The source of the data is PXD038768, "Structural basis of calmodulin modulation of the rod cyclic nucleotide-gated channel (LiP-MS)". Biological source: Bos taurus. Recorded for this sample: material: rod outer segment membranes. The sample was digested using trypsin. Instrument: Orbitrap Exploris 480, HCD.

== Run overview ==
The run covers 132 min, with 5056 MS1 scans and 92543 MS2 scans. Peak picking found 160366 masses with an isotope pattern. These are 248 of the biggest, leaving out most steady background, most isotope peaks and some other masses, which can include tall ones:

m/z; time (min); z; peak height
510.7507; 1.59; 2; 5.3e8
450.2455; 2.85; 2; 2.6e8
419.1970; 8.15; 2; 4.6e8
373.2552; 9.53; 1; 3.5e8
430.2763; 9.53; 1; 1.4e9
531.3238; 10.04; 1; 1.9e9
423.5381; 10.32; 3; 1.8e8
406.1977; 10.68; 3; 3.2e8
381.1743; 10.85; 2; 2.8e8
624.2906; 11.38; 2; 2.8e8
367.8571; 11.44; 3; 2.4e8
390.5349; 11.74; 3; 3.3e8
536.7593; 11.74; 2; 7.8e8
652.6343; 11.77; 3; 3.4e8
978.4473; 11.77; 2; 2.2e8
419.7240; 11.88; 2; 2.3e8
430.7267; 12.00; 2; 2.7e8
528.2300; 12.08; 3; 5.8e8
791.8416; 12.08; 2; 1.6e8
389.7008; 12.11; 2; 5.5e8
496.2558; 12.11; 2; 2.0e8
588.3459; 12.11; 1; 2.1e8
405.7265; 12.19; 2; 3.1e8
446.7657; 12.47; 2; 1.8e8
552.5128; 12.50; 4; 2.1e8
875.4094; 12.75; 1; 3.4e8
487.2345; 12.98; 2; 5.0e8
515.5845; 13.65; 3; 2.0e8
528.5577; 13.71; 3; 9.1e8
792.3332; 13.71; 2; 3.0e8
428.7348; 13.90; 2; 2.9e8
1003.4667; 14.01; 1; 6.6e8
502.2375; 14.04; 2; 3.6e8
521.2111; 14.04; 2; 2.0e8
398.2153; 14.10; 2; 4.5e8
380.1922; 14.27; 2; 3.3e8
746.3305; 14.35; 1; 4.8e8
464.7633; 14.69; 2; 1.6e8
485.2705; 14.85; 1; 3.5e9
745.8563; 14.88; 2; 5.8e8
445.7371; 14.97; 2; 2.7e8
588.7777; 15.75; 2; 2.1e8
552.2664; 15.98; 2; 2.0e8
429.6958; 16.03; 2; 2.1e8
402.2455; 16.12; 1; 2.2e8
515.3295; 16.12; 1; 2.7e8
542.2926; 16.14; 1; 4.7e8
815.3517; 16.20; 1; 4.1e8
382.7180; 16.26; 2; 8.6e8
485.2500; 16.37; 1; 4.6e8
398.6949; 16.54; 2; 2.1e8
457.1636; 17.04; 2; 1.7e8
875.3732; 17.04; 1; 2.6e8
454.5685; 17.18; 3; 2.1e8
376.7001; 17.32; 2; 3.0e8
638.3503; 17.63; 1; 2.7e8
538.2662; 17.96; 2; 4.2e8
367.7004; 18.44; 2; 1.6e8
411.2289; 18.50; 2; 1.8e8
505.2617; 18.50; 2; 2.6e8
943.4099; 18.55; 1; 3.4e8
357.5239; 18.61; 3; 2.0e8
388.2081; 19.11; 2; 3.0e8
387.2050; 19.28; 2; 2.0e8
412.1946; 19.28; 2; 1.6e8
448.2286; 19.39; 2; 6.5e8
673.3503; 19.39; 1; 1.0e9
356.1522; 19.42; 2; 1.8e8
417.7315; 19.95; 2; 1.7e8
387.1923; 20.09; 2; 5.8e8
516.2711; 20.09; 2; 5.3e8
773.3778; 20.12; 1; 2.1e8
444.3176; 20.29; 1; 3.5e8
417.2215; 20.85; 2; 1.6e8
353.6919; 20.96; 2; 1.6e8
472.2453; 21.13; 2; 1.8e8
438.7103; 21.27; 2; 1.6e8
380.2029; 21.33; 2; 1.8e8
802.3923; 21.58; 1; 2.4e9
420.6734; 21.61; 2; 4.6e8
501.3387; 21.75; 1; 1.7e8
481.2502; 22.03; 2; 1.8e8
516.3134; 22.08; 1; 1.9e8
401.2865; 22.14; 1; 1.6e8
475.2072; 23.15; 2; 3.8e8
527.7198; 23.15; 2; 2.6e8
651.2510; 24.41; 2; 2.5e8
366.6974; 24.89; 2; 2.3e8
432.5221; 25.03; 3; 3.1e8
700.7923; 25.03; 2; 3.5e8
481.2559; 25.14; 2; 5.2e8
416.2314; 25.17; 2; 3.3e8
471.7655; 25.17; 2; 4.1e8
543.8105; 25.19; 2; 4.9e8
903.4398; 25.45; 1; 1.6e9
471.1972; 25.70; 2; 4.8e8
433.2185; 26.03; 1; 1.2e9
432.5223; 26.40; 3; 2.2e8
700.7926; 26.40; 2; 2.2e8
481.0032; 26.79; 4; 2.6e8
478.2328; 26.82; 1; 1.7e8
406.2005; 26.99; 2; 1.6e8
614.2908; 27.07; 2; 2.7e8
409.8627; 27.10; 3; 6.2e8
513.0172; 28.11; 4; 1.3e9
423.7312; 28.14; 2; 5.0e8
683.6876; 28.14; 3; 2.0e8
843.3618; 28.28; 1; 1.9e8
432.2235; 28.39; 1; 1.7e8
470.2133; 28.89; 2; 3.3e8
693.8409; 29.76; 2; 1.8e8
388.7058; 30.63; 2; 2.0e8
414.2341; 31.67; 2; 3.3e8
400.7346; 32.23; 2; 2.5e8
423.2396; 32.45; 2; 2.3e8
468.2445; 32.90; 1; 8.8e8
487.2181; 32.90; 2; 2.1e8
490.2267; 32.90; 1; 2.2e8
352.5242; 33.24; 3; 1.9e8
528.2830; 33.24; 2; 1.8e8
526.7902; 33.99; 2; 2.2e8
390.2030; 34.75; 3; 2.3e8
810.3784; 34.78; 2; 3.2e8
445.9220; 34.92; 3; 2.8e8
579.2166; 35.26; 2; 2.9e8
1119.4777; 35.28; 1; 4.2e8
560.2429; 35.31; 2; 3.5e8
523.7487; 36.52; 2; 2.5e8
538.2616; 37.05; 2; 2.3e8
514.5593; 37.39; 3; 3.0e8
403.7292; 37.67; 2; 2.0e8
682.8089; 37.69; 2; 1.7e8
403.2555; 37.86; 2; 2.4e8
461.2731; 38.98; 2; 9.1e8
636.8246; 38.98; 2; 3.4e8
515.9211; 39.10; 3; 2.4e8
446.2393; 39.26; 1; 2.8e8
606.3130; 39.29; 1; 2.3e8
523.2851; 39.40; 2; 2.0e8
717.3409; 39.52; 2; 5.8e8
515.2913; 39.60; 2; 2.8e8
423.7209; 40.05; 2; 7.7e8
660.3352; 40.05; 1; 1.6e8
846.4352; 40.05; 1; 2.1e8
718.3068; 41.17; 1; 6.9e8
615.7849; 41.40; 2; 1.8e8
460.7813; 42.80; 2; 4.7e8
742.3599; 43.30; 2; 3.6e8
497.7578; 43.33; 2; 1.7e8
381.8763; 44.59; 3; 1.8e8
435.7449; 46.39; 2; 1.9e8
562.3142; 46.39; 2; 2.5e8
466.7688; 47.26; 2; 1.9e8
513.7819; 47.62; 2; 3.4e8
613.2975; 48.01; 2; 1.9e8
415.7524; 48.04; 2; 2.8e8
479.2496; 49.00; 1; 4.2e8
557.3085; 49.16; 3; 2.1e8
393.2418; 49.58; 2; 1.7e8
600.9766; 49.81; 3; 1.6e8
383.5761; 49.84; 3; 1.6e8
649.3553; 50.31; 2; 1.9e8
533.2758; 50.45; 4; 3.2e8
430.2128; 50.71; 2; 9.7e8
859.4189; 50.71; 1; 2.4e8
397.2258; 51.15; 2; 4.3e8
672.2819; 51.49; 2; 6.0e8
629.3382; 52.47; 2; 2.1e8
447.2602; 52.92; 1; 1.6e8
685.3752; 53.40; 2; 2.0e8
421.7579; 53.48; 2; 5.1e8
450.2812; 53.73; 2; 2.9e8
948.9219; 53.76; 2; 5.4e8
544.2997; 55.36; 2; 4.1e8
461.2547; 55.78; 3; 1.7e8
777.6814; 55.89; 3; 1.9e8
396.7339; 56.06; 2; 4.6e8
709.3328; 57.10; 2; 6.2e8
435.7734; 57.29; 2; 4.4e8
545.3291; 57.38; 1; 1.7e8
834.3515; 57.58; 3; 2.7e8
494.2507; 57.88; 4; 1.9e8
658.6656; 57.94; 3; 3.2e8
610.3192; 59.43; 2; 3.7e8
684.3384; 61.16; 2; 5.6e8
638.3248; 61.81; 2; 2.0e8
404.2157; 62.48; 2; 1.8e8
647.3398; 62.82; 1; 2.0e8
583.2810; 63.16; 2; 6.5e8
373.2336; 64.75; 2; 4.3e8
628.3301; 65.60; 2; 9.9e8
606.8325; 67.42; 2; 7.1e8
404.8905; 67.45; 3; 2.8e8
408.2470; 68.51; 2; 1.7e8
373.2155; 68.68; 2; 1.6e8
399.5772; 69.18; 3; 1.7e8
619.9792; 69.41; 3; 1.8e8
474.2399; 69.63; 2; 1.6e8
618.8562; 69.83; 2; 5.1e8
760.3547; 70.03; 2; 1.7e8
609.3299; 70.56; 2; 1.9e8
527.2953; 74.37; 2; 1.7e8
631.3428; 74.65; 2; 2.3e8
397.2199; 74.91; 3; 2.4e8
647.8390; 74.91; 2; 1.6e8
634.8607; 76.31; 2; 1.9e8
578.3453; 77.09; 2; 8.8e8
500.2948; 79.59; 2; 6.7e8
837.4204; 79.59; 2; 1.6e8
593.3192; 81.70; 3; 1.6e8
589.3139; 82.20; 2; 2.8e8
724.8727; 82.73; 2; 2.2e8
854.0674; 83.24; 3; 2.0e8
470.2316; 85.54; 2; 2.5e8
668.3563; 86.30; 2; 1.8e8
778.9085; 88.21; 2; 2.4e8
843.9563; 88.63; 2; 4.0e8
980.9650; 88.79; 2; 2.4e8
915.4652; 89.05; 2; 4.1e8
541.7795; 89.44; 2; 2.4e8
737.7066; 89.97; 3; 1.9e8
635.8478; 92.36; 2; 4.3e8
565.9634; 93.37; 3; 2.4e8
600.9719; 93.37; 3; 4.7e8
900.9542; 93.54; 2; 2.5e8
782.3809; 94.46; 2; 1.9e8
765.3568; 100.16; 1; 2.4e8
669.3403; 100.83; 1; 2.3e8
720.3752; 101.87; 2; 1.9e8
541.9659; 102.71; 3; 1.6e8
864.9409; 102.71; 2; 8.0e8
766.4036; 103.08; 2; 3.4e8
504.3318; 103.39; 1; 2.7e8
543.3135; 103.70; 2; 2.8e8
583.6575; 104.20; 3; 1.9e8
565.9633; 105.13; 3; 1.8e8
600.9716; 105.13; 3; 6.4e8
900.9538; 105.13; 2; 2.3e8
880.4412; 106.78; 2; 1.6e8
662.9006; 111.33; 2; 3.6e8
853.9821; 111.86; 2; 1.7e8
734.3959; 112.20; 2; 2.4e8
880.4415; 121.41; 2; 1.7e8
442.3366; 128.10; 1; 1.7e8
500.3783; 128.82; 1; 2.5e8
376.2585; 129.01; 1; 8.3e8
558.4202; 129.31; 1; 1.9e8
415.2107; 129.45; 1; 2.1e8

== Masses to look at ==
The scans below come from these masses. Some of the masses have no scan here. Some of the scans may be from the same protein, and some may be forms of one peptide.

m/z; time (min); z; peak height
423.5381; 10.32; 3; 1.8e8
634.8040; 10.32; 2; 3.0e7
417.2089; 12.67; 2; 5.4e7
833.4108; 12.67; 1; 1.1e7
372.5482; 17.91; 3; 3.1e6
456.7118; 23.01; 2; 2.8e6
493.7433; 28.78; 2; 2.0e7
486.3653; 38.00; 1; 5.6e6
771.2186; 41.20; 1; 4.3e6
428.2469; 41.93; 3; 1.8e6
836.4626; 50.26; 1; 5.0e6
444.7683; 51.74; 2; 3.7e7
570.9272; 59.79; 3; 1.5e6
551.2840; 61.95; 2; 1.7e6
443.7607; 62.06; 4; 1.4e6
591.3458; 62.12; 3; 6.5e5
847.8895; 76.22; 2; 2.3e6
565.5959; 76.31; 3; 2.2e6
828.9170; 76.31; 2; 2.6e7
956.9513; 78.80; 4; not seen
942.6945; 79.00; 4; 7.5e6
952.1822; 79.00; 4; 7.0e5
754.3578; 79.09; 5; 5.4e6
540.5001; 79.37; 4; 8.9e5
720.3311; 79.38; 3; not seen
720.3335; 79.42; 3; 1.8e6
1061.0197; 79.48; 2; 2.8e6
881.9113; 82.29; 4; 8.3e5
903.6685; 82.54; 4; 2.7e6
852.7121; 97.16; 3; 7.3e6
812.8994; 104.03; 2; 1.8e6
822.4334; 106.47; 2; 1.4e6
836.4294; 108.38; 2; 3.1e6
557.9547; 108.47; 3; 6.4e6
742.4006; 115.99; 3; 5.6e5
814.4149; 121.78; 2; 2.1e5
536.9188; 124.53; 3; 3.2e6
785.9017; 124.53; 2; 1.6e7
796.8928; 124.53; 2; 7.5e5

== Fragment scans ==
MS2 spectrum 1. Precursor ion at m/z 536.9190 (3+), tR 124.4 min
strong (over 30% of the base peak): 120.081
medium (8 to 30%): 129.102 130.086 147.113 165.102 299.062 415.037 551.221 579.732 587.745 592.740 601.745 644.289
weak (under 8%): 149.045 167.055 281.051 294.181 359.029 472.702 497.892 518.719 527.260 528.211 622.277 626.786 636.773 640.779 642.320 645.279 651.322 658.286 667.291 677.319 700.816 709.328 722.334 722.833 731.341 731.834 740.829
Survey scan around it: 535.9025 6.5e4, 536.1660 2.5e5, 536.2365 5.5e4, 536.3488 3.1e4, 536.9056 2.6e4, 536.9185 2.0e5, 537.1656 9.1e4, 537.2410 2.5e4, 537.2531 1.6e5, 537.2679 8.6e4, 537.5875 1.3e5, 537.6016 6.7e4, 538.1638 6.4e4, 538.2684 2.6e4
Peak assignments:
147.113	y1 +K
294.181	y2 +F
651.322	y11^2
731.341	y12^2 +C[Carbamidomethyl]
129.102	y1-H2O
130.086	y1-NH3
658.286	y5-NH3
642.320	y11-H2O^2
722.334	y12-H2O^2
722.833	y12-NH3^2
120.081	immonium F
Proposed peptide: FC[Carbamidomethyl]NGLTQIETLFK with a calcium ion in place of two protons (+37.947 Da); the site is not settled
Est. probability: 0.40
Also possible: another sequence or form, 0.60
Source protein: Creatine kinase B-type (CKB, Q5EA61), if the peptide is right

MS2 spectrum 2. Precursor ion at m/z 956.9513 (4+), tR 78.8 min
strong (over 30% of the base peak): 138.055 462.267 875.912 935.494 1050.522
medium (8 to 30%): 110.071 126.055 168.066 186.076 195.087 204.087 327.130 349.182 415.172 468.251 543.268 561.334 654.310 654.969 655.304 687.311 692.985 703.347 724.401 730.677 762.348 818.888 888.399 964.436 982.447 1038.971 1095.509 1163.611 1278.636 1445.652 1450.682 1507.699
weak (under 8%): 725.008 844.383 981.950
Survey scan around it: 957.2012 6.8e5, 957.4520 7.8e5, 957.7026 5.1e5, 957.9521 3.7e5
Peak assignments:
349.182	y3 +SSR
462.267	y4 +L
561.334	y5 +V
724.401	y6 +Y
935.494	y8 +PN
468.251	y8^2
1050.522	y9 +D
1163.611	y10 +L
1278.636	y11 +D
1450.682	y13 +GD
1507.699	y14 +G
195.087	b2 +HG
415.172	b4 +GY
543.268	b5 +K
654.310	b11^2
762.348	b13^2 +TD
818.888	b14^2 +L
875.912	b15^2 +N
981.950	b17^2 +PD
654.969	b17^3
1038.971	b18^2 +N
692.985	b18^3
1095.509	b19^2 +L
730.677	b19^3
1445.652	b26^2
327.130	internal NPD
110.071	immonium H
655.304	b17^3 M+1
982.447	b17^2 M+1
Proposed peptide: HGGYKPTDEH[Carbamidomethyl]KTDLNPDNLQGGDDLDPNYVLSSR
Est. probability: 0.50
Also possible: HGGYKPTDEHK[Carbamidomethyl]TDLNPDNLQGGDDLDPNYVLSSR, 0.10; HGGYKPTD[Carbamidomethyl]EHKTDLNPDNLQGGDDLDPNYVLSSR, 0.05; HGGYKPTDE[Carbamidomethyl]HKTDLNPDNLQGGDDLDPNYVLSSR, 0.05; another sequence or form, 0.30
Source protein: Creatine kinase B-type (CKB, Q5EA61), if the peptide is right

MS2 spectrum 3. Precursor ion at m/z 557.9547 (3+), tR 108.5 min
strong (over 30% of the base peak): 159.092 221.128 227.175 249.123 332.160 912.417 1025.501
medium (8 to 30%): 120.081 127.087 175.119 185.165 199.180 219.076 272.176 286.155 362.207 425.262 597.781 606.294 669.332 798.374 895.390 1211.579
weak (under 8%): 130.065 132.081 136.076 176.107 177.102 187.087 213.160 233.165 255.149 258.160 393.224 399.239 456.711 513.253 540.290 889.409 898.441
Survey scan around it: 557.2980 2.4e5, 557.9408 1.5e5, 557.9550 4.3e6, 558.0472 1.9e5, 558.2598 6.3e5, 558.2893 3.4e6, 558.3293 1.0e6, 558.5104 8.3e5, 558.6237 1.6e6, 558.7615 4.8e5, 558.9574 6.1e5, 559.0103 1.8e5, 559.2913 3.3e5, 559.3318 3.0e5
Peak assignments:
175.119	y1 +R
425.262	y3 +HL
540.290	y4 +D
669.332	y5 +E
798.374	y6 +E
912.417	y7 +N
456.711	y7^2
1025.501	y8 +I
513.253	y8^2
1211.579	y9 +W
606.294	y9^2
249.123	b2 +TF
362.207	b3 +L
895.390	y7-NH3
597.781	y9-NH3^2
221.128	a2
185.165	internal LV-CO
213.160	internal LV
258.160	internal VW-CO
286.155	internal VW
399.239	internal LVW
120.081	immonium F
159.092	immonium W
Proposed peptide: TFLVWINEEDHLR
Est. probability: 0.99
Also possible: nothing close
Source protein: Creatine kinase B-type (CKB, Q5EA61)

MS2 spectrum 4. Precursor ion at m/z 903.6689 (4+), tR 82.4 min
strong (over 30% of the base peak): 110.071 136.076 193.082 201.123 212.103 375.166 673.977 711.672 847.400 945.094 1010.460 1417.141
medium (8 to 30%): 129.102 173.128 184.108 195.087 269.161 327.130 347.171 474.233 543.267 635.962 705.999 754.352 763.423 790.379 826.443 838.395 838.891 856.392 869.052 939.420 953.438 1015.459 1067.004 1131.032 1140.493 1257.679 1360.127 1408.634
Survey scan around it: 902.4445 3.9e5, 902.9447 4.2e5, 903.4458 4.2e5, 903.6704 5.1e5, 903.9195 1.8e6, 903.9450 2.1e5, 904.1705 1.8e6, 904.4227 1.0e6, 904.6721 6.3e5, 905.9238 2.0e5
Peak assignments:
193.082	y2 +SS
195.087	b2 +HG
543.267	b5 +GYK
856.392	b8 +PTD
790.379	b14^2
847.400	b15^2 +N
953.438	b17^2 +PD
635.962	b17^3
1010.460	b18^2 +N
673.977	b18^3
1067.004	b19^2 +L
711.672	b19^3
1131.032	b20^2 +Q
754.352	b20^3
869.052	b24^3
1417.141	b26^2 +LD
945.094	b26^3
1015.459	b28^3 +PN
838.891	b15-NH3^2
1408.634	b26-NH3^2
173.128	internal LS-CO
184.108	internal NP-CO
201.123	internal LS
212.103	internal NP
327.130	internal NPD
375.166	internal PNY
474.233	internal PNYV
110.071	immonium H
136.076	immonium Y
Proposed peptide: HGGYKPTDEHKTDLNPDNLQGGDDLDPNYVLSS
Est. probability: 0.90
Also possible: nothing close
Source protein: Creatine kinase B-type (CKB, Q5EA61)

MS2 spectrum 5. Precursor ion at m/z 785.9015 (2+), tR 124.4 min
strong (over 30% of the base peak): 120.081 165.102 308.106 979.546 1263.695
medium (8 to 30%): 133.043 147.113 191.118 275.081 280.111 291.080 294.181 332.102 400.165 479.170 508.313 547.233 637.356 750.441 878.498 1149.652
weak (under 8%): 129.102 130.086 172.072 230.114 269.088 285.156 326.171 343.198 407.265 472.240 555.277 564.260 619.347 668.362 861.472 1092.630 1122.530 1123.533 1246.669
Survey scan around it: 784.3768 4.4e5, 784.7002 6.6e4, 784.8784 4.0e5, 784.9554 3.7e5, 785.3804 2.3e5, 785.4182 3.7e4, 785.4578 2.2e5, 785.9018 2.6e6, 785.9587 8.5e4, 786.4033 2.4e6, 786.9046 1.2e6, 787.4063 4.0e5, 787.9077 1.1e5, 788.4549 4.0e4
Peak assignments:
147.113	y1 +K
294.181	y2 +F
407.265	y3 +L
508.313	y4 +T
637.356	y5 +E
750.441	y6 +I
878.498	y7 +Q
979.546	y8 +T
1092.630	y9 +L
1149.652	y10 +G
1263.695	y11 +N
308.106	b2 +FC[Carbamidomethyl]
479.170	b4 +NG
129.102	y1-H2O
130.086	y1-NH3
619.347	y5-H2O
861.472	y7-NH3
1246.669	y11-NH3
280.111	a2
172.072	internal NG
230.114	internal TQ
275.081	internal C[Carbamidomethyl]N
285.156	internal NGL
332.102	internal C[Carbamidomethyl]NG
343.198	internal LTQ
472.240	internal TQIE
120.081	immonium F
133.043	immonium C(cam)
Proposed peptide: FC[Carbamidomethyl]NGLTQIETLFK
Est. probability: 0.99
Also possible: nothing close
Source protein: Creatine kinase B-type (CKB, Q5EA61)

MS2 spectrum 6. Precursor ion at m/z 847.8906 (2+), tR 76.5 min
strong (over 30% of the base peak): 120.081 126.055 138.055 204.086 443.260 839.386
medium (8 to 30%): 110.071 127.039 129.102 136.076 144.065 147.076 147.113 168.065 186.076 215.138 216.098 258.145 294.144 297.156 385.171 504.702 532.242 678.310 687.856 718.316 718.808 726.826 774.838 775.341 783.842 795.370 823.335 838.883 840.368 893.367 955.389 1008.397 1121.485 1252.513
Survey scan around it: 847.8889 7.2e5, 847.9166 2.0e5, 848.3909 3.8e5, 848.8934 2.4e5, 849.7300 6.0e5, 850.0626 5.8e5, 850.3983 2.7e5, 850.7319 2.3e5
Peak assignments:
147.113	y1 +K
443.260	y4 +PAQ
955.389	y8
726.826	y13^2
893.367	b8
1008.397	b9 +D
1121.485	b10 +L
1252.513	b11 +M
129.102	y1-H2O
258.145	y2-NH3
718.316	y13-NH3^2
215.138	a2
838.883	precursor-H2O^2
839.386	precursor-NH3^2
297.156	internal PAQ
Proposed peptide: LEQGQAIDDLMPAQK + a calcium ion in place of two protons (+37.947 Da) (site open)
Est. probability: 0.90
Also possible: nothing close
Source protein: Creatine kinase B-type (CKB, Q5EA61)

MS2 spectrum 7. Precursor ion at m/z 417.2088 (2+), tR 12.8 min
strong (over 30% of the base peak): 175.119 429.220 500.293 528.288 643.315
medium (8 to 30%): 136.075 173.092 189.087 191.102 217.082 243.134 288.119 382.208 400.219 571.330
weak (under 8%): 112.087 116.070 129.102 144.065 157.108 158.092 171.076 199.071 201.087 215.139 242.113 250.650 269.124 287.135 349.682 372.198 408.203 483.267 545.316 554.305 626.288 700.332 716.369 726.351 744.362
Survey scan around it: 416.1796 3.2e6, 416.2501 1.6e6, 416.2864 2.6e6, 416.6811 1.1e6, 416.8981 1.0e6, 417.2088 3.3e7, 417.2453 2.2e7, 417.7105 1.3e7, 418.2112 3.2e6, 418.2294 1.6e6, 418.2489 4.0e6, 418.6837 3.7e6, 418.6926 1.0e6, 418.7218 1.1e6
Peak assignments:
191.102	y2 +TA
372.198	b4
429.220	b5 +G
528.288	b6 +V
643.315	b7 +D
744.362	b8 +T
173.092	y2-H2O
288.119	y3-H2O
626.288	b7-NH3
726.351	b8-H2O
500.293	a6
716.369	a8
408.203	precursor-H2O^2
189.087	internal DT-CO
199.071	internal DT-H2O
217.082	internal DT
112.087	immonium R-NH3
Proposed peptide: RGTGGVDTA
Est. probability: 0.99
Also possible: nothing close
Source protein: Creatine kinase B-type (CKB, Q5EA61) (or a close relative)

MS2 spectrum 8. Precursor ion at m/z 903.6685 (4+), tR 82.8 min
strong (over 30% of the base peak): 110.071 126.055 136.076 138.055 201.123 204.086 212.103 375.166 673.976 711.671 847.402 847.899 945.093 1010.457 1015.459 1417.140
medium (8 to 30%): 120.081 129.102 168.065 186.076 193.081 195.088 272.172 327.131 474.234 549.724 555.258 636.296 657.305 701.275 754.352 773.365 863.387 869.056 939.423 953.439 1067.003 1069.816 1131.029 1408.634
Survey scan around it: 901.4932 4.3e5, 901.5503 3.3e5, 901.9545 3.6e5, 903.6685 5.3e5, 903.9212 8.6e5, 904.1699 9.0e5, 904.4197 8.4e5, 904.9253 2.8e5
Same precursor as scan 4 and at about the same time. Shared peaks include scan 4's b19^3, b20^2, b20^3, b24^3, b26^2, b26^3, b28^3 and y2.
Peak assignments:
193.081	y2 +SS
195.088	b2 +HG
847.402	b15^2
953.439	b17^2 +PD
1010.457	b18^2 +N
673.976	b18^3
1067.003	b19^2 +L
711.671	b19^3
1131.029	b20^2 +Q
754.352	b20^3
773.365	b21^3 +G
869.056	b24^3 +GDD
1417.140	b26^2 +LD
945.093	b26^3
1015.459	b28^3 +PN
1069.816	b29^3 +Y
1408.634	b26-NH3^2
201.123	internal LS
212.103	internal NP
327.131	internal NPD
375.166	internal PNY
474.234	internal PNYV
110.071	immonium H
136.076	immonium Y
847.899	b15^2 M+1
Proposed peptide: HGGYKPTDEHKTDLNPDNLQGGDDLDPNYVLSS
Est. probability: 0.90
Also possible: nothing close
Source protein: Creatine kinase B-type (CKB, Q5EA61)

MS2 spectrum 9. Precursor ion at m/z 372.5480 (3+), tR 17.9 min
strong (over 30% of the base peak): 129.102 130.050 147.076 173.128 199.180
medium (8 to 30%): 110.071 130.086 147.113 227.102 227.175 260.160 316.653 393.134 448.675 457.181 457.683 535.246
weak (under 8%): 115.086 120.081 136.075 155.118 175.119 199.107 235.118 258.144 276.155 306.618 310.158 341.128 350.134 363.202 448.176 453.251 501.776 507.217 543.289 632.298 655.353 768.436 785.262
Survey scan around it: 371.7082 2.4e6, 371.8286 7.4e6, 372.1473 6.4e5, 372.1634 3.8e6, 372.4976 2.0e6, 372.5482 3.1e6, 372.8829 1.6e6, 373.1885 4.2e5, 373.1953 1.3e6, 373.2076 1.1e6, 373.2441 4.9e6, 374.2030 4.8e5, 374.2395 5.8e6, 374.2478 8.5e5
Peak assignments:
147.113	y1 +K
276.155	y2 +E
655.353	y5 +GKH[Carbamidomethyl]
768.436	y6 +L
453.251	y7^2 +H
501.776	y8^2 +P
129.102	y1-H2O
130.086	y1-NH3
258.144	y2-H2O
110.071	immonium H
Proposed peptide: LPHLGKH[Carbamidomethyl]EK
Est. probability: 0.30
Also possible: LPHLGK[Carbamidomethyl]HEK, 0.05; another sequence or form, 0.65
Source protein: Creatine kinase B-type (CKB, Q5EA61), if the peptide is right

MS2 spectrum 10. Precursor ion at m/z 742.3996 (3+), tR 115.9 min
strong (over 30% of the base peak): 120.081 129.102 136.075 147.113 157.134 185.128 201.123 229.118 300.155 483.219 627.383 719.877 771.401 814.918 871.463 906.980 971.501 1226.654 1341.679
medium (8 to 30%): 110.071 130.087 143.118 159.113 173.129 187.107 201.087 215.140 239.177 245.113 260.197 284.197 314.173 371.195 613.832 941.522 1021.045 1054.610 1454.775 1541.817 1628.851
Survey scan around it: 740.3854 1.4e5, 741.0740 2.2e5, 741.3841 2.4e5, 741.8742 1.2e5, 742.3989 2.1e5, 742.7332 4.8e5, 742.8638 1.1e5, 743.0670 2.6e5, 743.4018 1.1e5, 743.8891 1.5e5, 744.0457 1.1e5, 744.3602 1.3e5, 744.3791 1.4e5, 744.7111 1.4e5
Peak assignments:
147.113	y1 +K
260.197	y2 +L
941.522	y8
1054.610	y9 +L
1226.654	y11 +GD
613.832	y11^2
1341.679	y12 +D
1454.775	y13 +L
771.401	y14^2 +S
814.918	y15^2 +S
871.463	y16^2 +L
906.980	y17^2 +A
971.501	y18^2 +E
1021.045	y19^2 +V
185.128	b2 +LA
284.197	b3 +V
129.102	y1-H2O
130.087	y1-NH3
157.134	a2
173.129	internal LS-CO
201.087	internal EA
201.123	internal LS
229.118	internal VE
300.155	internal AVE
314.173	internal EAL
371.195	internal AVEA
136.075	immonium Y
Proposed peptide: LAVEALSSLDGDLAGRYYALK
Est. probability: 0.99
Also possible: nothing close
Source protein: Creatine kinase B-type (CKB, Q5EA61)

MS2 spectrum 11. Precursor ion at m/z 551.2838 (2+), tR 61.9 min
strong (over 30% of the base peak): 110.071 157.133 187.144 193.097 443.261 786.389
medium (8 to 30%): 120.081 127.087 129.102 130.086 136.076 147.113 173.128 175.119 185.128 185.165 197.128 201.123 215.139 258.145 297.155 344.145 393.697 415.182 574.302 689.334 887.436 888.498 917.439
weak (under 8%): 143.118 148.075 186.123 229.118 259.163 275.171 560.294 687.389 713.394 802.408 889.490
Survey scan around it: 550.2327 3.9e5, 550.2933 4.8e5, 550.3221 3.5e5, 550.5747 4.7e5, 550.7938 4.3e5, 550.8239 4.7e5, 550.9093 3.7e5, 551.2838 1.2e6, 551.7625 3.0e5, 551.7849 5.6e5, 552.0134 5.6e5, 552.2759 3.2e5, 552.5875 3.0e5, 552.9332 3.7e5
Relative to scan 6, this peptide measures about 593.21 Da lighter. Shared peaks include scan 6's y1 and y4. Shifted by that mass: that scan's b9 to 415.182 (b4 here).
Peak assignments:
147.113	y1 +K
275.171	y2 +Q
443.261	y4 +PA
574.302	y5 +M
687.389	y6 +L
802.408	y7 +D
917.439	y8 +D
185.128	b2 +AI
415.182	b4 +DD
129.102	y1-H2O
130.086	y1-NH3
258.145	y2-NH3
157.133	a2
201.123	internal ID-CO
229.118	internal ID
297.155	internal PAQ
344.145	internal IDD
Proposed peptide: AIDDLMPAQK
Est. probability: 0.99
Also possible: nothing close
Source protein: Creatine kinase B-type (CKB, Q5EA61)

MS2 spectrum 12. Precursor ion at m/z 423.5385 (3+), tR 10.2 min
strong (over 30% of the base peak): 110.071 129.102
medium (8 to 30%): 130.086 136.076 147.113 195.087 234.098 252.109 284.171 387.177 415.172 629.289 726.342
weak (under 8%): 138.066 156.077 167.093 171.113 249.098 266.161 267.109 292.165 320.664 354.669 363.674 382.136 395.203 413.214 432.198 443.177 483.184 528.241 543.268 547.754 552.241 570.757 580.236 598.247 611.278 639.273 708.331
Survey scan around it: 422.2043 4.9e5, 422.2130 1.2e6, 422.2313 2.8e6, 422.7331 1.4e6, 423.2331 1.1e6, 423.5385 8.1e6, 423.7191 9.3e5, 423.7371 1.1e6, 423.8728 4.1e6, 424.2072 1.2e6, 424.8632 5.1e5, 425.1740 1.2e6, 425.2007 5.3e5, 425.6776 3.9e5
Peak assignments:
147.113	y1 +K
284.171	y2 +H
413.214	y3 +E
528.241	y4 +D
629.289	y5 +T
726.342	y6 +P
363.674	y6^2
195.087	b2 +HG
252.109	b3 +G
415.172	b4 +Y
543.268	b5 +K
320.664	b6^2 +P
129.102	y1-H2O
130.086	y1-NH3
266.161	y2-H2O
395.203	y3-H2O
611.278	y5-H2O
708.331	y6-H2O
354.669	y6-H2O^2
234.098	b3-H2O
167.093	a2
387.177	a4
249.098	internal EH-H2O
267.109	internal EH
292.165	internal YK
382.136	internal DEH
443.177	internal PTDE
483.184	internal TDEH
580.236	internal PTDEH
110.071	immonium H
136.076	immonium Y
Proposed peptide: HGGYKPTDEHK
Est. probability: 0.99
Also possible: nothing close
Source protein: Creatine kinase B-type (CKB, Q5EA61)

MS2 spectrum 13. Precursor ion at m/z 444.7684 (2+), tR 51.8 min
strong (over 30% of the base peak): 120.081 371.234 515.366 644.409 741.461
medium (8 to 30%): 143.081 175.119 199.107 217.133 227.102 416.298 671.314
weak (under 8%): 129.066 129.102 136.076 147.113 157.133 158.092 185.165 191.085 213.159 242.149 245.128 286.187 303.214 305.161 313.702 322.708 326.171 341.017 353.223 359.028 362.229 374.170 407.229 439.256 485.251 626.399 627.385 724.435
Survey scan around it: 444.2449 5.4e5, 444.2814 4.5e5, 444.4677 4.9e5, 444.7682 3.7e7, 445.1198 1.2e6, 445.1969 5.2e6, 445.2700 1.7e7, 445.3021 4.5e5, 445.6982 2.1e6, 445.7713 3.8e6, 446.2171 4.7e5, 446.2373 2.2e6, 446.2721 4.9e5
Peak assignments:
175.119	y1 +R
303.214	y2 +K
416.298	y3 +L
515.366	y4 +V
644.409	y5 +E
322.708	y5^2
741.461	y6 +P
371.234	y6^2
245.128	b2 +FP
374.170	b3 +E
158.092	y1-NH3
286.187	y2-NH3
626.399	y5-H2O
627.385	y5-NH3
313.702	y5-H2O^2
724.435	y6-NH3
362.229	y6-H2O^2
217.133	a2
185.165	internal VL-CO
199.107	internal PE-CO
213.159	internal VL
227.102	internal PE
326.171	internal PEV
439.256	internal PEVL
120.081	immonium F
Proposed peptide: FPEVLKR
Est. probability: 0.99
Also possible: nothing close
Source protein: Creatine kinase B-type (CKB, Q5EA61)

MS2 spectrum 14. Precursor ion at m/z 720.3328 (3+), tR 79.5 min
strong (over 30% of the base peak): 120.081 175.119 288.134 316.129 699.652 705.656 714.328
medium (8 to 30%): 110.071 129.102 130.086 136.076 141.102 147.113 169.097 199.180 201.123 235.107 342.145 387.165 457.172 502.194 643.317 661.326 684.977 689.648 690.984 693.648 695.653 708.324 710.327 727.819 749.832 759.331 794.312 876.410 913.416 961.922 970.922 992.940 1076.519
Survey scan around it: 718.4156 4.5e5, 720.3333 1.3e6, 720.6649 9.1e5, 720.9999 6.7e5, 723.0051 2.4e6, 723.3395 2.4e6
Peak assignments:
913.416	b16^2
970.922	b17^2 +D
201.123	y2-H2O
961.922	b17-H2O^2
714.328	precursor-H2O^3
110.071	immonium H
Proposed peptide: QPVGC[Carbamidomethyl]RLWGHTESDTTDVT
Est. probability: 0.30
Also possible: RGTGGVDTAAVGGVFDVSNADR and a potassium ion in place of a proton (+37.956 Da), position not fixed by the fragments, 0.10; another sequence or form, 0.60

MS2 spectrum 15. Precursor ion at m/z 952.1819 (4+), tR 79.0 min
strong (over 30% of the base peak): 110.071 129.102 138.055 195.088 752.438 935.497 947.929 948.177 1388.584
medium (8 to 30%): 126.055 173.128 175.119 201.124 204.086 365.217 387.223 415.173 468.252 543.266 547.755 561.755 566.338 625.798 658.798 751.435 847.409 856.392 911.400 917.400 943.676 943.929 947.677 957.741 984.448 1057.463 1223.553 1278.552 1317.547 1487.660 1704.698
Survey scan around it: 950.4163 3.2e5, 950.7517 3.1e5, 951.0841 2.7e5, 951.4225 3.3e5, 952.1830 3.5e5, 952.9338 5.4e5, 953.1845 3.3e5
Peak assignments:
175.119	y1 +R
935.497	y8
468.252	y8^2
658.798	y11^2 +D[Cation:K]LD
1278.552	y23^2
1223.553	y33^3
195.088	b2 +HG
415.173	b4 +GY
543.266	b5 +K
856.392	b8 +PTD
561.755	b10^2 +EH
625.798	b11^2 +K
847.409	b15^2
957.741	b26^3
947.677	precursor-H2O^4
947.929	precursor-NH3^4
173.128	internal LS-CO
201.124	internal LS
387.223	internal VLSS
110.071	immonium H
948.177	precursor-NH3^4 M+1
Proposed peptide: HGGYKPTDEHKTDLNPDNLQGGDDLDPNYVLSSR with a potassium ion in place of a proton (+37.956 Da) (unlocalised)
Est. probability: 0.40
Also possible: another sequence or form, 0.60
Source protein: Creatine kinase B-type (CKB, Q5EA61), if the peptide is right

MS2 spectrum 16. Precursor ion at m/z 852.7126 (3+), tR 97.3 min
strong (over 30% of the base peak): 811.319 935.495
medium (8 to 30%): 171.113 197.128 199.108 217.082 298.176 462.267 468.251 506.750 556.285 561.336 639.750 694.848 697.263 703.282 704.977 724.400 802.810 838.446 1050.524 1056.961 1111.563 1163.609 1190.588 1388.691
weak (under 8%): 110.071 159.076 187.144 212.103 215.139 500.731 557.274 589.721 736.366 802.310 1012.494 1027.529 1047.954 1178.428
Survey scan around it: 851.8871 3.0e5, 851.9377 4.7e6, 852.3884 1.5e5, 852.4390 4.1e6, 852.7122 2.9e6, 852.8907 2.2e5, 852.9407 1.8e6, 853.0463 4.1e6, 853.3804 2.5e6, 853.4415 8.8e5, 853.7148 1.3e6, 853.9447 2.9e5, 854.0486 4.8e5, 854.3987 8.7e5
Peak assignments:
462.267	y4
561.336	y5 +V
724.400	y6 +Y
838.446	y7 +N
935.495	y8 +P
468.251	y8^2
1050.524	y9 +D
1163.609	y10 +L
1056.961	y19^2
217.082	b2 +TD
1047.954	y19-H2O^2
Proposed peptide: TDLNPDNLQGGDDLDPNYVLSSR plus a potassium ion in place of a proton (+37.956 Da), site not determined
Est. probability: 0.40
Also possible: another sequence or form, 0.60
Source protein: Creatine kinase B-type (CKB, Q5EA61), if the peptide is right

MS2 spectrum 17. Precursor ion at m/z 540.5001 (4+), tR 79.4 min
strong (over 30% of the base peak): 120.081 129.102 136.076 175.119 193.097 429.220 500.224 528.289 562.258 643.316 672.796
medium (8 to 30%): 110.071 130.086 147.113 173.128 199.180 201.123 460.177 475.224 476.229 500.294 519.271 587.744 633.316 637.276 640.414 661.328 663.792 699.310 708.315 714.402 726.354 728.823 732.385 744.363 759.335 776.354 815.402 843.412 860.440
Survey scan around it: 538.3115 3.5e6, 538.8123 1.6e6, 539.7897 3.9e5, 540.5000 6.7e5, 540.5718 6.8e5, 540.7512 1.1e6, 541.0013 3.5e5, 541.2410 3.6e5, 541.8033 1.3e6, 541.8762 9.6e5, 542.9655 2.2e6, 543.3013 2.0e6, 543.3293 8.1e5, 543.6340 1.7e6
Compared with scan 7, this peptide measures about 1325.57 Da heavier. The peaks in common include scan 7's b5, b6, b7 and b8.
Peak assignments:
175.119	y1 +R
475.224	y4 +NAD
562.258	y5 +S
661.328	y6 +V
587.744	y11^2
637.276	y12^2 +V
672.796	y13^2 +A
708.315	y14^2 +A
429.220	b5
528.289	b6 +V
643.316	b7 +D
744.363	b8 +T
815.402	b9 +A
663.792	y13-H2O^2
699.310	y14-H2O^2
726.354	b8-H2O
500.294	a6
120.081	immonium F
Proposed peptide: RGTGGVDTAAVGGVFDVSNADR + a calcium ion in place of two protons (+37.947 Da) (site open)
Est. probability: 0.90
Also possible: nothing close
Source protein: Creatine kinase B-type (CKB, Q5EA61)

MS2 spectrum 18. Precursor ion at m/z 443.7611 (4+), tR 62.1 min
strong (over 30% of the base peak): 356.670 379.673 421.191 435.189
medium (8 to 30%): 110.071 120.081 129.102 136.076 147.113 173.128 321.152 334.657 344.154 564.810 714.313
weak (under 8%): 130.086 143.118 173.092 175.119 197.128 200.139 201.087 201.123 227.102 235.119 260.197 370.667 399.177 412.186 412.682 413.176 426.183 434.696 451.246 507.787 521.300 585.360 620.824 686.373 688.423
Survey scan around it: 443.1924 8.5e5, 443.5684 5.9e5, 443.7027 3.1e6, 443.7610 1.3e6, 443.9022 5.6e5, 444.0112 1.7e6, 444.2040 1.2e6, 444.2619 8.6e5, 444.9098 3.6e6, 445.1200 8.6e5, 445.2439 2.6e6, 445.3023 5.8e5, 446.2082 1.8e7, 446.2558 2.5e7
Peak assignments:
147.113	y1 +K
260.197	y2 +L
585.360	y5 +PEV
521.300	y13^3
129.102	y1-H2O
130.086	y1-NH3
110.071	immonium H
120.081	immonium F
Proposed peptide: LPHLGKHEKFPEVLK
Est. probability: 0.90
Also possible: nothing close
Source protein: Creatine kinase B-type (CKB, Q5EA61)

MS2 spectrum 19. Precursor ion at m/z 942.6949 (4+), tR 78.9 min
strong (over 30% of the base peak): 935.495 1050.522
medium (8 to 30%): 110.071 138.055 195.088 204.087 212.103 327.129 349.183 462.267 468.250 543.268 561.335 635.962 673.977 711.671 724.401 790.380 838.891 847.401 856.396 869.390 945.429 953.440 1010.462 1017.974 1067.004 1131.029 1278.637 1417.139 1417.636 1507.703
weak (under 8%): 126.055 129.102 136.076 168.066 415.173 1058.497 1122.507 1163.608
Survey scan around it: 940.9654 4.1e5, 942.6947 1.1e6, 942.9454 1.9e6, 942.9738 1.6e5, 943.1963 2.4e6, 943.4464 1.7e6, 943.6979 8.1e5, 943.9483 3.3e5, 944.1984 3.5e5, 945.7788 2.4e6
Compared with scan 4, the neutral mass is about 156.10 Da heavier. The peaks in common include scan 4's b17^2, b17^3, b18^2, b18^3, b19^2, b19^3, b20^2 and b26^2. Shifted by that mass: that scan's y2 to 349.183 (y3 here).
Peak assignments:
349.183	y3 +SSR
462.267	y4 +L
561.335	y5 +V
724.401	y6 +Y
935.495	y8 +PN
468.250	y8^2
1050.522	y9 +D
1163.608	y10 +L
1278.637	y11 +D
1507.703	y14 +GGD
195.088	b2 +HG
415.173	b4 +GY
543.268	b5 +K
856.396	b8 +PTD
1122.507	b10 +EH
790.380	b14^2
847.401	b15^2 +N
953.440	b17^2 +PD
635.962	b17^3
1010.462	b18^2 +N
673.977	b18^3
1067.004	b19^2 +L
711.671	b19^3
1131.029	b20^2 +Q
1417.139	b26^2
838.891	b15-NH3^2
1058.497	b19-NH3^2
212.103	internal NP
327.129	internal NPD
110.071	immonium H
136.076	immonium Y
1417.636	b26^2 M+1
Proposed peptide: HGGYKPTDEHKTDLNPDNLQGGDDLDPNYVLSSR
Est. probability: 0.99
Also possible: nothing close
Source protein: Creatine kinase B-type (CKB, Q5EA61)

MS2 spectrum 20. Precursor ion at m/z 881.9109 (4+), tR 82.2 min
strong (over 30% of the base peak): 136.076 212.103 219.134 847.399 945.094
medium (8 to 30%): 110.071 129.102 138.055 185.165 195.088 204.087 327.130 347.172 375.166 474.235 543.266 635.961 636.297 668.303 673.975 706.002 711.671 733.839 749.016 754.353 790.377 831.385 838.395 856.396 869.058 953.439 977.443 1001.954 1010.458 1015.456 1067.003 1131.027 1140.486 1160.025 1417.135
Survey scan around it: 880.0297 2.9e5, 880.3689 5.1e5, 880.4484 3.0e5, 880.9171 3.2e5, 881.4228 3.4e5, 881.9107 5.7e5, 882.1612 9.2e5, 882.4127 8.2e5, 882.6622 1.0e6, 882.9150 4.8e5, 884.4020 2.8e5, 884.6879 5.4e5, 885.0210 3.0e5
Compared with scan 8, the neutral mass is about 87.03 Da lighter. The peaks in common include that scan's b19^2, b19^3, b20^2, b20^3, b24^3, b26^2, b26^3 and b28^3.
Peak assignments:
219.134	y2 +LS
195.088	b2 +HG
543.266	b5 +GYK
856.396	b8 +PTD
733.839	b13^2
790.377	b14^2 +L
847.399	b15^2 +N
953.439	b17^2 +PD
635.961	b17^3
1010.458	b18^2 +N
673.975	b18^3
1067.003	b19^2 +L
711.671	b19^3
1131.027	b20^2 +Q
754.353	b20^3
869.058	b24^3
1417.135	b26^2 +LD
945.094	b26^3
977.443	b27^3 +P
1015.456	b28^3 +N
1001.954	b18-NH3^2
212.103	internal NP
327.130	internal NPD
375.166	internal PNY
474.235	internal PNYV
110.071	immonium H
136.076	immonium Y
636.297	b17^3 M+1
Proposed peptide: HGGYKPTDEHKTDLNPDNLQGGDDLDPNYVLS
Est. probability: 0.90
Also possible: nothing close
Source protein: Creatine kinase B-type (CKB, Q5EA61)

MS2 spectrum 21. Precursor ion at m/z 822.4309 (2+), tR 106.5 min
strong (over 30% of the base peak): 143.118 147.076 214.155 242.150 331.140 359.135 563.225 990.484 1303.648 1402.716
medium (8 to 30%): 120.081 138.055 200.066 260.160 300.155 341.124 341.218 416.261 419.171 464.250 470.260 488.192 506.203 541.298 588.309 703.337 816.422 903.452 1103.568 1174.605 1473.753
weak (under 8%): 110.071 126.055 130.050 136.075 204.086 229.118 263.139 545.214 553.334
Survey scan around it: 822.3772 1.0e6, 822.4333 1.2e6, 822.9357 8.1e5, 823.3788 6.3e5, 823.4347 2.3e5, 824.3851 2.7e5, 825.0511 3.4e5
Peak assignments:
416.261	y4
588.309	y6 +GD
703.337	y7 +D
816.422	y8 +L
903.452	y9 +S
990.484	y10 +S
1103.568	y11 +L
1174.605	y12 +A
1303.648	y13 +E
1402.716	y14 +V
1473.753	y15 +A
242.150	b2 +[Carbamidomethyl]-LA
341.218	b3 +V
470.260	b4 +E
541.298	b5 +A
143.118	a1
214.155	a2
229.118	internal VE
300.155	internal AVE
Proposed peptide: [Carbamidomethyl]-LAVEALSSLDGDLAGR
Est. probability: 0.85
Also possible: another sequence or form, 0.15
Source protein: Creatine kinase B-type (CKB, Q5EA61)

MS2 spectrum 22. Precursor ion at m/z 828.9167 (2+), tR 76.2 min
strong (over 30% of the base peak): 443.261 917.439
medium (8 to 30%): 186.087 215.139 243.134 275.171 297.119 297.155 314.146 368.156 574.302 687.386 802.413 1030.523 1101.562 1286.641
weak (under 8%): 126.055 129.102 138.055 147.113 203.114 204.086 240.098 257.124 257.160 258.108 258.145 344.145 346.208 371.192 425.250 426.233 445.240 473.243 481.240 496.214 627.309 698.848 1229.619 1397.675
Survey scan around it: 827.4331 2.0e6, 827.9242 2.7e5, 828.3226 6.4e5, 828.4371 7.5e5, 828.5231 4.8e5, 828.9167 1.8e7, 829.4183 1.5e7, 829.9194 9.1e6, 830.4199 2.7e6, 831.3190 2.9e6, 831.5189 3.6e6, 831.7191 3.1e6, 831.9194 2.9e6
Compared with scan 6, the neutral mass is about 37.95 Da lighter. The peaks in common include scan 6's y1 and y4. Moved by the same mass: that scan's y8 to 917.439.
Peak assignments:
147.113	y1 +K
275.171	y2 +Q
346.208	y3 +A
443.261	y4 +P
574.302	y5 +M
687.386	y6 +L
802.413	y7 +D
917.439	y8 +D
1030.523	y9 +I
1101.562	y10 +A
1229.619	y11 +Q
1286.641	y12 +G
243.134	b2 +LE
371.192	b3 +Q
627.309	b6 +GQA
129.102	y1-H2O
257.160	y2-H2O
258.145	y2-NH3
425.250	y4-H2O
426.233	y4-NH3
1397.675	y13-NH3
698.848	y13-H2O^2
215.139	a2
186.087	internal QG
240.098	internal EQ-H2O
257.124	internal GQA
258.108	internal EQ
297.155	internal PAQ
314.146	internal QGQ
344.145	internal IDD
Proposed peptide: LEQGQAIDDLMPAQK
Est. probability: 0.99
Also possible: nothing close
Source protein: Creatine kinase B-type (CKB, Q5EA61)

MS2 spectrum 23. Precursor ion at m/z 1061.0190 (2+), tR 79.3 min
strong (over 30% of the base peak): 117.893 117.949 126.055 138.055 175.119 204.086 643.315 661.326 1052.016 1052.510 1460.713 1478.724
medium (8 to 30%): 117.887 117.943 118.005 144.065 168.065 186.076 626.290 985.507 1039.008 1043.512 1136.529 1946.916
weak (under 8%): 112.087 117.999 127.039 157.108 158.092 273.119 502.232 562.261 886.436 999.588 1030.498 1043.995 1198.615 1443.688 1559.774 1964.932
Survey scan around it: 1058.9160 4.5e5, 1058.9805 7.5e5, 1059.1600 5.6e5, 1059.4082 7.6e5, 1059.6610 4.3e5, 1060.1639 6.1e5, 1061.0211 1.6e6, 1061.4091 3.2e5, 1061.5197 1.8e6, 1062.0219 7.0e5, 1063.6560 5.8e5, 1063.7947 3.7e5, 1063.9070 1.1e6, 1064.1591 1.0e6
Compared with scan 17, the neutral mass is about 37.95 Da lighter. The peaks in common include scan 17's b7, y1, y5 and y6.
Peak assignments:
175.119	y1 +R
562.261	y5
661.326	y6 +V
1136.529	y11
1478.724	y15
1964.932	y21
643.315	b7
886.436	b10 +TAA
985.507	b11 +V
1198.615	b14 +GGV
1460.713	b16 +FD
1559.774	b17 +V
1946.916	b21
157.108	y1-H2O
158.092	y1-NH3
273.119	y2-NH3
626.290	b7-NH3
1443.688	b16-NH3
1052.016	precursor-H2O^2
1052.510	precursor-NH3^2
112.087	immonium R-NH3
Proposed peptide: RGTGGVDTAAVGGVFDVSNADR
Est. probability: 0.90
Also possible: nothing close
Source protein: Creatine kinase B-type (CKB, Q5EA61)

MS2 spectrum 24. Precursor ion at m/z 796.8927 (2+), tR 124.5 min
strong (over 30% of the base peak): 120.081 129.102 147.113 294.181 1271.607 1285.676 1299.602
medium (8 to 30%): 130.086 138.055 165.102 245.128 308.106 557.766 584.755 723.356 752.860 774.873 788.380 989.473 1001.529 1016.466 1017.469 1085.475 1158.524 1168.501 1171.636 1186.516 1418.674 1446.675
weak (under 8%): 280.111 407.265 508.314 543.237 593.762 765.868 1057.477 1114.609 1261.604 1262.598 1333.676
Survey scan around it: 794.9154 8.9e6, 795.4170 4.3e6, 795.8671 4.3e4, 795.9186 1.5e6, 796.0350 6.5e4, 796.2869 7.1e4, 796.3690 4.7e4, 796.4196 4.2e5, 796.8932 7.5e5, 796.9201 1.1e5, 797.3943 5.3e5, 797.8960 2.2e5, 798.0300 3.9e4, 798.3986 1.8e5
Against scan 5, the neutral mass is about 21.98 Da heavier. The peaks in common include scan 5's b2, y1, y2, y3 and y4. Shifted by that mass: scan 5's y8 to 1001.529, y9 to 1114.609, y10 to 1171.636, y11 to 1285.676.
Peak assignments:
147.113	y1 +K
294.181	y2 +F
407.265	y3 +L
508.314	y4 +T
1001.529	y8
1114.609	y9 +L
1171.636	y10 +G
1285.676	y11 +N
723.356	y12^2 +C[Carbamidomethyl]
308.106	b2 +FC[Carbamidomethyl]
1085.475	b9
1186.516	b10 +T
1299.602	b11 +L
1446.675	b12 +F
129.102	y1-H2O
130.086	y1-NH3
1168.501	b10-H2O
280.111	a2
1057.477	a9
1158.524	a10
1271.607	a11
1418.674	a12
788.380	precursor-NH3^2
120.081	immonium F
Proposed peptide: FC[Carbamidomethyl]NGLTQIETLFK with a sodium ion in place of a proton (+21.982 Da); the site is not settled
Est. probability: 0.90
Also possible: nothing close
Source protein: Creatine kinase B-type (CKB, Q5EA61)

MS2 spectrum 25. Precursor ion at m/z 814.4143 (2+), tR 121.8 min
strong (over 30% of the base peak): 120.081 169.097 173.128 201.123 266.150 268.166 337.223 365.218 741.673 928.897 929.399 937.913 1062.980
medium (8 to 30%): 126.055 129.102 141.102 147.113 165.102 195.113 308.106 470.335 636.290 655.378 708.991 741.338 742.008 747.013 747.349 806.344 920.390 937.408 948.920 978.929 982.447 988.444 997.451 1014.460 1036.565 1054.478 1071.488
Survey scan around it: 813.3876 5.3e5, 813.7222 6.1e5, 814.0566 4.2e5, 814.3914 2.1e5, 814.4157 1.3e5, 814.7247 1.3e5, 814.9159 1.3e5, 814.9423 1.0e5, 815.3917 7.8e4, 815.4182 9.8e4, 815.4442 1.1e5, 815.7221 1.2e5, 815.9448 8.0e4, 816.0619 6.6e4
Peak assignments:
147.113	y1 +K
1036.565	y8
308.106	b2 +FC[Carbamidomethyl]
129.102	y1-H2O
120.081	immonium F
Proposed peptide: FC[Carbamidomethyl]NGLTQIE[Carbamidomethyl]TLFK
Est. probability: 0.35
Also possible: another sequence or form, 0.65
Source protein: Creatine kinase B-type (CKB, Q5EA61), if the peptide is right

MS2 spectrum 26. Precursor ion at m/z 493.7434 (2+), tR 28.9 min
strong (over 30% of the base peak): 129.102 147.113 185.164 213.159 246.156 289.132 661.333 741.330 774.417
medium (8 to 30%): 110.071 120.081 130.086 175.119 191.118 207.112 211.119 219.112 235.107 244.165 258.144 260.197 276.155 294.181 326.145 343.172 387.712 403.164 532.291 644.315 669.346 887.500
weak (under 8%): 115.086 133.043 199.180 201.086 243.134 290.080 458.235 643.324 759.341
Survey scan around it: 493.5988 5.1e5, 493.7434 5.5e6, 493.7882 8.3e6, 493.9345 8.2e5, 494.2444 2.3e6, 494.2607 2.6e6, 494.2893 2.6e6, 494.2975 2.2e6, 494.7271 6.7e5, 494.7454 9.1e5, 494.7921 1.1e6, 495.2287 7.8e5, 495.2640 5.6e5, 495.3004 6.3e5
Peak assignments:
175.119	y1 +R
246.156	y2 +A
458.235	y4 +PD
644.315	y5 +W
759.341	y6 +D
343.172	b3 +ARD
741.330	b6 +WPD
211.119	b2-NH3
326.145	b3-NH3
Proposed peptide: ARDWPDAR
Est. probability: 0.99
Also possible: nothing close
Source protein: Creatine kinase B-type (CKB, Q5EA61) (or a close relative)

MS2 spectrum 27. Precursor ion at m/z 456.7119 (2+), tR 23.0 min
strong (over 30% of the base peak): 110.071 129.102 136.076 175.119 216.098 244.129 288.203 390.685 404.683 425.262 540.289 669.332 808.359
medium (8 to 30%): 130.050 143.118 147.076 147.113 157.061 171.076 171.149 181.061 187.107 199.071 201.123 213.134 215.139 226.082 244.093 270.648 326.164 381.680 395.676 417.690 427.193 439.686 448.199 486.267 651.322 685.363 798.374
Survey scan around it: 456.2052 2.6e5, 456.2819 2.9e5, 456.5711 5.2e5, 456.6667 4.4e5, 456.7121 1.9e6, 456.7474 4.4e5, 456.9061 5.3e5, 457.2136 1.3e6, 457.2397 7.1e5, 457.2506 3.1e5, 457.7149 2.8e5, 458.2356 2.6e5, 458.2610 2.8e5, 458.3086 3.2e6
Relative to scan 3, this peptide measures about 759.43 Da lighter. Recurring here: that scan's y1, y3, y4, y5 and y6.
Peak assignments:
175.119	y1 +R
288.203	y2 +L
425.262	y3 +H
540.289	y4 +D
270.648	y4^2
669.332	y5 +E
798.374	y6 +E
244.093	b2 +NE
651.322	y5-H2O
326.164	y5-H2O^2
390.685	y6-H2O^2
226.082	b2-H2O
216.098	a2
448.199	precursor-NH3^2
110.071	immonium H
Proposed peptide: NEEDHLR
Est. probability: 0.99
Also possible: nothing close
Source protein: Creatine kinase B-type (CKB, Q5EA61) (or a close relative)

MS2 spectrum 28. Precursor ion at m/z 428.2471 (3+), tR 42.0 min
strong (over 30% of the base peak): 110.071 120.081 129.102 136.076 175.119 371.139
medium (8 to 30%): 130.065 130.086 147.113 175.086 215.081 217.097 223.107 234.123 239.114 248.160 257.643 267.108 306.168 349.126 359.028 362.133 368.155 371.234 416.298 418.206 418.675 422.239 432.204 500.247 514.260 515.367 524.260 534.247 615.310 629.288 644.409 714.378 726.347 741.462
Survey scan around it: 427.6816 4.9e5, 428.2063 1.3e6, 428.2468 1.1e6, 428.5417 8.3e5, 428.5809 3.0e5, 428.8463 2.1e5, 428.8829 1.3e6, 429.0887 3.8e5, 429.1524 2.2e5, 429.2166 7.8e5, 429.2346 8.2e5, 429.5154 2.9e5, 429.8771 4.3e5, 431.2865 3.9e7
Relative to scan 13, this peptide measures about 394.20 Da heavier. Recurring here: that scan's y1, y3, y4, y5, y6 and y6^2.
Peak assignments:
175.119	y1 +R
416.298	y3 +LK
515.367	y4 +V
644.409	y5 +E
741.462	y6 +P
371.234	y6^2
267.108	b2 +HE
524.260	b4-H2O
239.114	a2
422.239	precursor-H2O^3
110.071	immonium H
120.081	immonium F
Proposed peptide: HEKFPEVLKR
Est. probability: 0.99
Also possible: nothing close
Source protein: Creatine kinase B-type (CKB, Q5EA61)

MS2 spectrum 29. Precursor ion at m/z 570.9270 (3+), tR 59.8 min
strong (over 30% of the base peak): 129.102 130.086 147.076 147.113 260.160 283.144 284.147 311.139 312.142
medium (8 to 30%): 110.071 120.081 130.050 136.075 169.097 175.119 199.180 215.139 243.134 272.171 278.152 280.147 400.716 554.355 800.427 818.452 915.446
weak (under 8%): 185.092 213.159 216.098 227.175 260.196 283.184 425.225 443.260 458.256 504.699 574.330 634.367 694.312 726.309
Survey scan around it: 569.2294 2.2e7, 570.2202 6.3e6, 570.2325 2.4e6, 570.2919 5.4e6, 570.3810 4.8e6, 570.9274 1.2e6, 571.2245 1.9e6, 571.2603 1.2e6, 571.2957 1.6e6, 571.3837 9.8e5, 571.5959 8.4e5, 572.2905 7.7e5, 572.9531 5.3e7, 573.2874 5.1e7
Peak assignments:
147.113	y1 +K
443.260	y4 +PAQ
243.134	b2 +LE
129.102	y1-H2O
130.086	y1-NH3
726.309	y13-NH3^2
215.139	a2
Proposed peptide: LEQGQAIDDLM[Oxidation]PAQK + a calcium ion in place of two protons (+37.947 Da) (site open)
Est. probability: 0.40
Also possible: another sequence or form, 0.60
Source protein: Creatine kinase B-type (CKB, Q5EA61), if the peptide is right

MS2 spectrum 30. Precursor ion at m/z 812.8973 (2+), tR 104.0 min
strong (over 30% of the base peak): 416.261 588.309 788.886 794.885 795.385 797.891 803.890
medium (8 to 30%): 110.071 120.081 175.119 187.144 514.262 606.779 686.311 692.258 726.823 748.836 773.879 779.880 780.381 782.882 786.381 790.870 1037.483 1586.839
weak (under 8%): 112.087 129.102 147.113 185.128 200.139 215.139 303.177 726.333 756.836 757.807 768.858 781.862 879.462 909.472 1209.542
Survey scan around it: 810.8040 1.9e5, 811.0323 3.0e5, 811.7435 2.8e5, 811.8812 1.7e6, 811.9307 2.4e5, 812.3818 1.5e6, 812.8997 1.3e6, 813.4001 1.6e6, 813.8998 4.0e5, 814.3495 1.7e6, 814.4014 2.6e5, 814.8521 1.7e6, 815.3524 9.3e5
Peak assignments:
175.119	y1 +R
303.177	y3 +AG
416.261	y4 +L
588.309	y6 +GD
185.128	b2 +LA
1037.483	b10
514.262	y5-NH3
686.311	y7-NH3
803.890	precursor-H2O^2
112.087	immonium R-NH3
Proposed peptide: LAVEALSSLDGDLAGR + a calcium ion in place of two protons (+37.947 Da) (site open)
Est. probability: 0.40
Also possible: another sequence or form, 0.60
Source protein: Creatine kinase B-type (CKB, Q5EA61), if the peptide is right

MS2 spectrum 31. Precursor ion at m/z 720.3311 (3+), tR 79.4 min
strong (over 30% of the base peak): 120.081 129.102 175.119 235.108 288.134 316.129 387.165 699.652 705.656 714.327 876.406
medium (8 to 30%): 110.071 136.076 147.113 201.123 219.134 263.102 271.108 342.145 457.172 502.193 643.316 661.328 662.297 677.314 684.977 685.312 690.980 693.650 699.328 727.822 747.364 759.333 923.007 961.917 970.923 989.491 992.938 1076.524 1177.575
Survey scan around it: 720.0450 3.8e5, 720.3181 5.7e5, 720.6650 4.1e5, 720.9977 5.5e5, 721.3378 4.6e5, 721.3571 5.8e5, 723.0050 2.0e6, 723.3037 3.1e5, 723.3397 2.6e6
Peak assignments: none made
Proposed peptide: unknown

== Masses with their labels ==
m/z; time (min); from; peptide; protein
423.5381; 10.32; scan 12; HGGYKPTDEHK; CKB
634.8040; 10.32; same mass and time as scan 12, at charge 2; HGGYKPTDEHK; CKB
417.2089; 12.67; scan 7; RGTGGVDTA; CKB (or a close relative)
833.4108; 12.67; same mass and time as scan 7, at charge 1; RGTGGVDTA; CKB (or a close relative)
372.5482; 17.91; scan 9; LPHLGKH[Carbamidomethyl]EK (only a guess); CKB, if the peptide is right
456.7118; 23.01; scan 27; NEEDHLR; CKB (or a close relative)
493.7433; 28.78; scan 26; ARDWPDAR; CKB (or a close relative)
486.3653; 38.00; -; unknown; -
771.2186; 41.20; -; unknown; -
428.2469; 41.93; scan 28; HEKFPEVLKR; CKB
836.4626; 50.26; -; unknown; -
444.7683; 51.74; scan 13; FPEVLKR; CKB
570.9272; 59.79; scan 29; LEQGQAIDDLM[Oxidation]PAQK with a calcium ion in place of two protons (+37.947 Da) (unlocalised) (only a guess); CKB, if the peptide is right
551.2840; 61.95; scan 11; AIDDLMPAQK; CKB
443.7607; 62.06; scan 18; LPHLGKHEKFPEVLK; CKB
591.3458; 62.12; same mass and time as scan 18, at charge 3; LPHLGKHEKFPEVLK; CKB
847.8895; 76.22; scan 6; LEQGQAIDDLMPAQK with a calcium ion in place of two protons (+37.947 Da); the site is not settled; CKB
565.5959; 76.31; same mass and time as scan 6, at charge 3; LEQGQAIDDLMPAQK with a calcium ion in place of two protons (+37.947 Da) (unlocalised); CKB
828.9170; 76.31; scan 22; LEQGQAIDDLMPAQK; CKB
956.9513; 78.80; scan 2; HGGYKPTDEH[Carbamidomethyl]KTDLNPDNLQGGDDLDPNYVLSSR (only a guess); CKB, if the peptide is right
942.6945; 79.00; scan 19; HGGYKPTDEHKTDLNPDNLQGGDDLDPNYVLSSR; CKB
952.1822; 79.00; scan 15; HGGYKPTDEHKTDLNPDNLQGGDDLDPNYVLSSR, carrying a potassium ion in place of a proton (+37.956 Da) at an undetermined site (only a guess); CKB, if the peptide is right
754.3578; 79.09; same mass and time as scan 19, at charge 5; HGGYKPTDEHKTDLNPDNLQGGDDLDPNYVLSSR; CKB
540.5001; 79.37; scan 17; RGTGGVDTAAVGGVFDVSNADR with a calcium ion in place of two protons (+37.947 Da) (unlocalised); CKB
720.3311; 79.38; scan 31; unknown; -
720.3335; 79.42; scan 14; QPVGC[Carbamidomethyl]RLWGHTESDTTDVT (only a guess); -
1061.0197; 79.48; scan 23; RGTGGVDTAAVGGVFDVSNADR; CKB
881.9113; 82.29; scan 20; HGGYKPTDEHKTDLNPDNLQGGDDLDPNYVLS; CKB
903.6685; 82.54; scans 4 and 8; HGGYKPTDEHKTDLNPDNLQGGDDLDPNYVLSS; CKB
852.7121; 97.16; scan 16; TDLNPDNLQGGDDLDPNYVLSSR and a potassium ion in place of a proton (+37.956 Da), position not fixed by the fragments (only a guess); CKB, if the peptide is right
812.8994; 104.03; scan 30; LAVEALSSLDGDLAGR with a calcium ion in place of two protons (+37.947 Da) (unlocalised) (only a guess); CKB, if the peptide is right
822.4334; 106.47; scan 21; [Carbamidomethyl]-LAVEALSSLDGDLAGR; CKB
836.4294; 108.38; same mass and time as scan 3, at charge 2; TFLVWINEEDHLR; CKB
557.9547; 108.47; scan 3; TFLVWINEEDHLR; CKB
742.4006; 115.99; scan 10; LAVEALSSLDGDLAGRYYALK; CKB
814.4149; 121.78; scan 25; FC[Carbamidomethyl]NGLTQIE[Carbamidomethyl]TLFK (only a guess); CKB, if the peptide is right
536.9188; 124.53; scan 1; FC[Carbamidomethyl]NGLTQIETLFK + a calcium ion in place of two protons (+37.947 Da) (site open) (only a guess); CKB, if the peptide is right
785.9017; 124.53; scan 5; FC[Carbamidomethyl]NGLTQIETLFK; CKB
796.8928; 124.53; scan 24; FC[Carbamidomethyl]NGLTQIETLFK + a sodium ion in place of a proton (+21.982 Da) (site open); CKB

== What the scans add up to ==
- Scans 3, 4, 5, 6, 7, 8, 10, 11, 12, 13, 17, 18, 19, 20, 21, 22, 23, 24, 26, 27 and 28: 17 peptides of Creatine kinase B-type (CKB, Q5EA61). These scans cover residues 97-130, 157-177, 208-215, 224-236, 253-265, 299-314, 320-341 and 367-381 of its 381 residues. 3 of the peptides could also come from a close relative. Scans 1, 2, 9, 15, 16, 25, 29 and 30 may belong here too.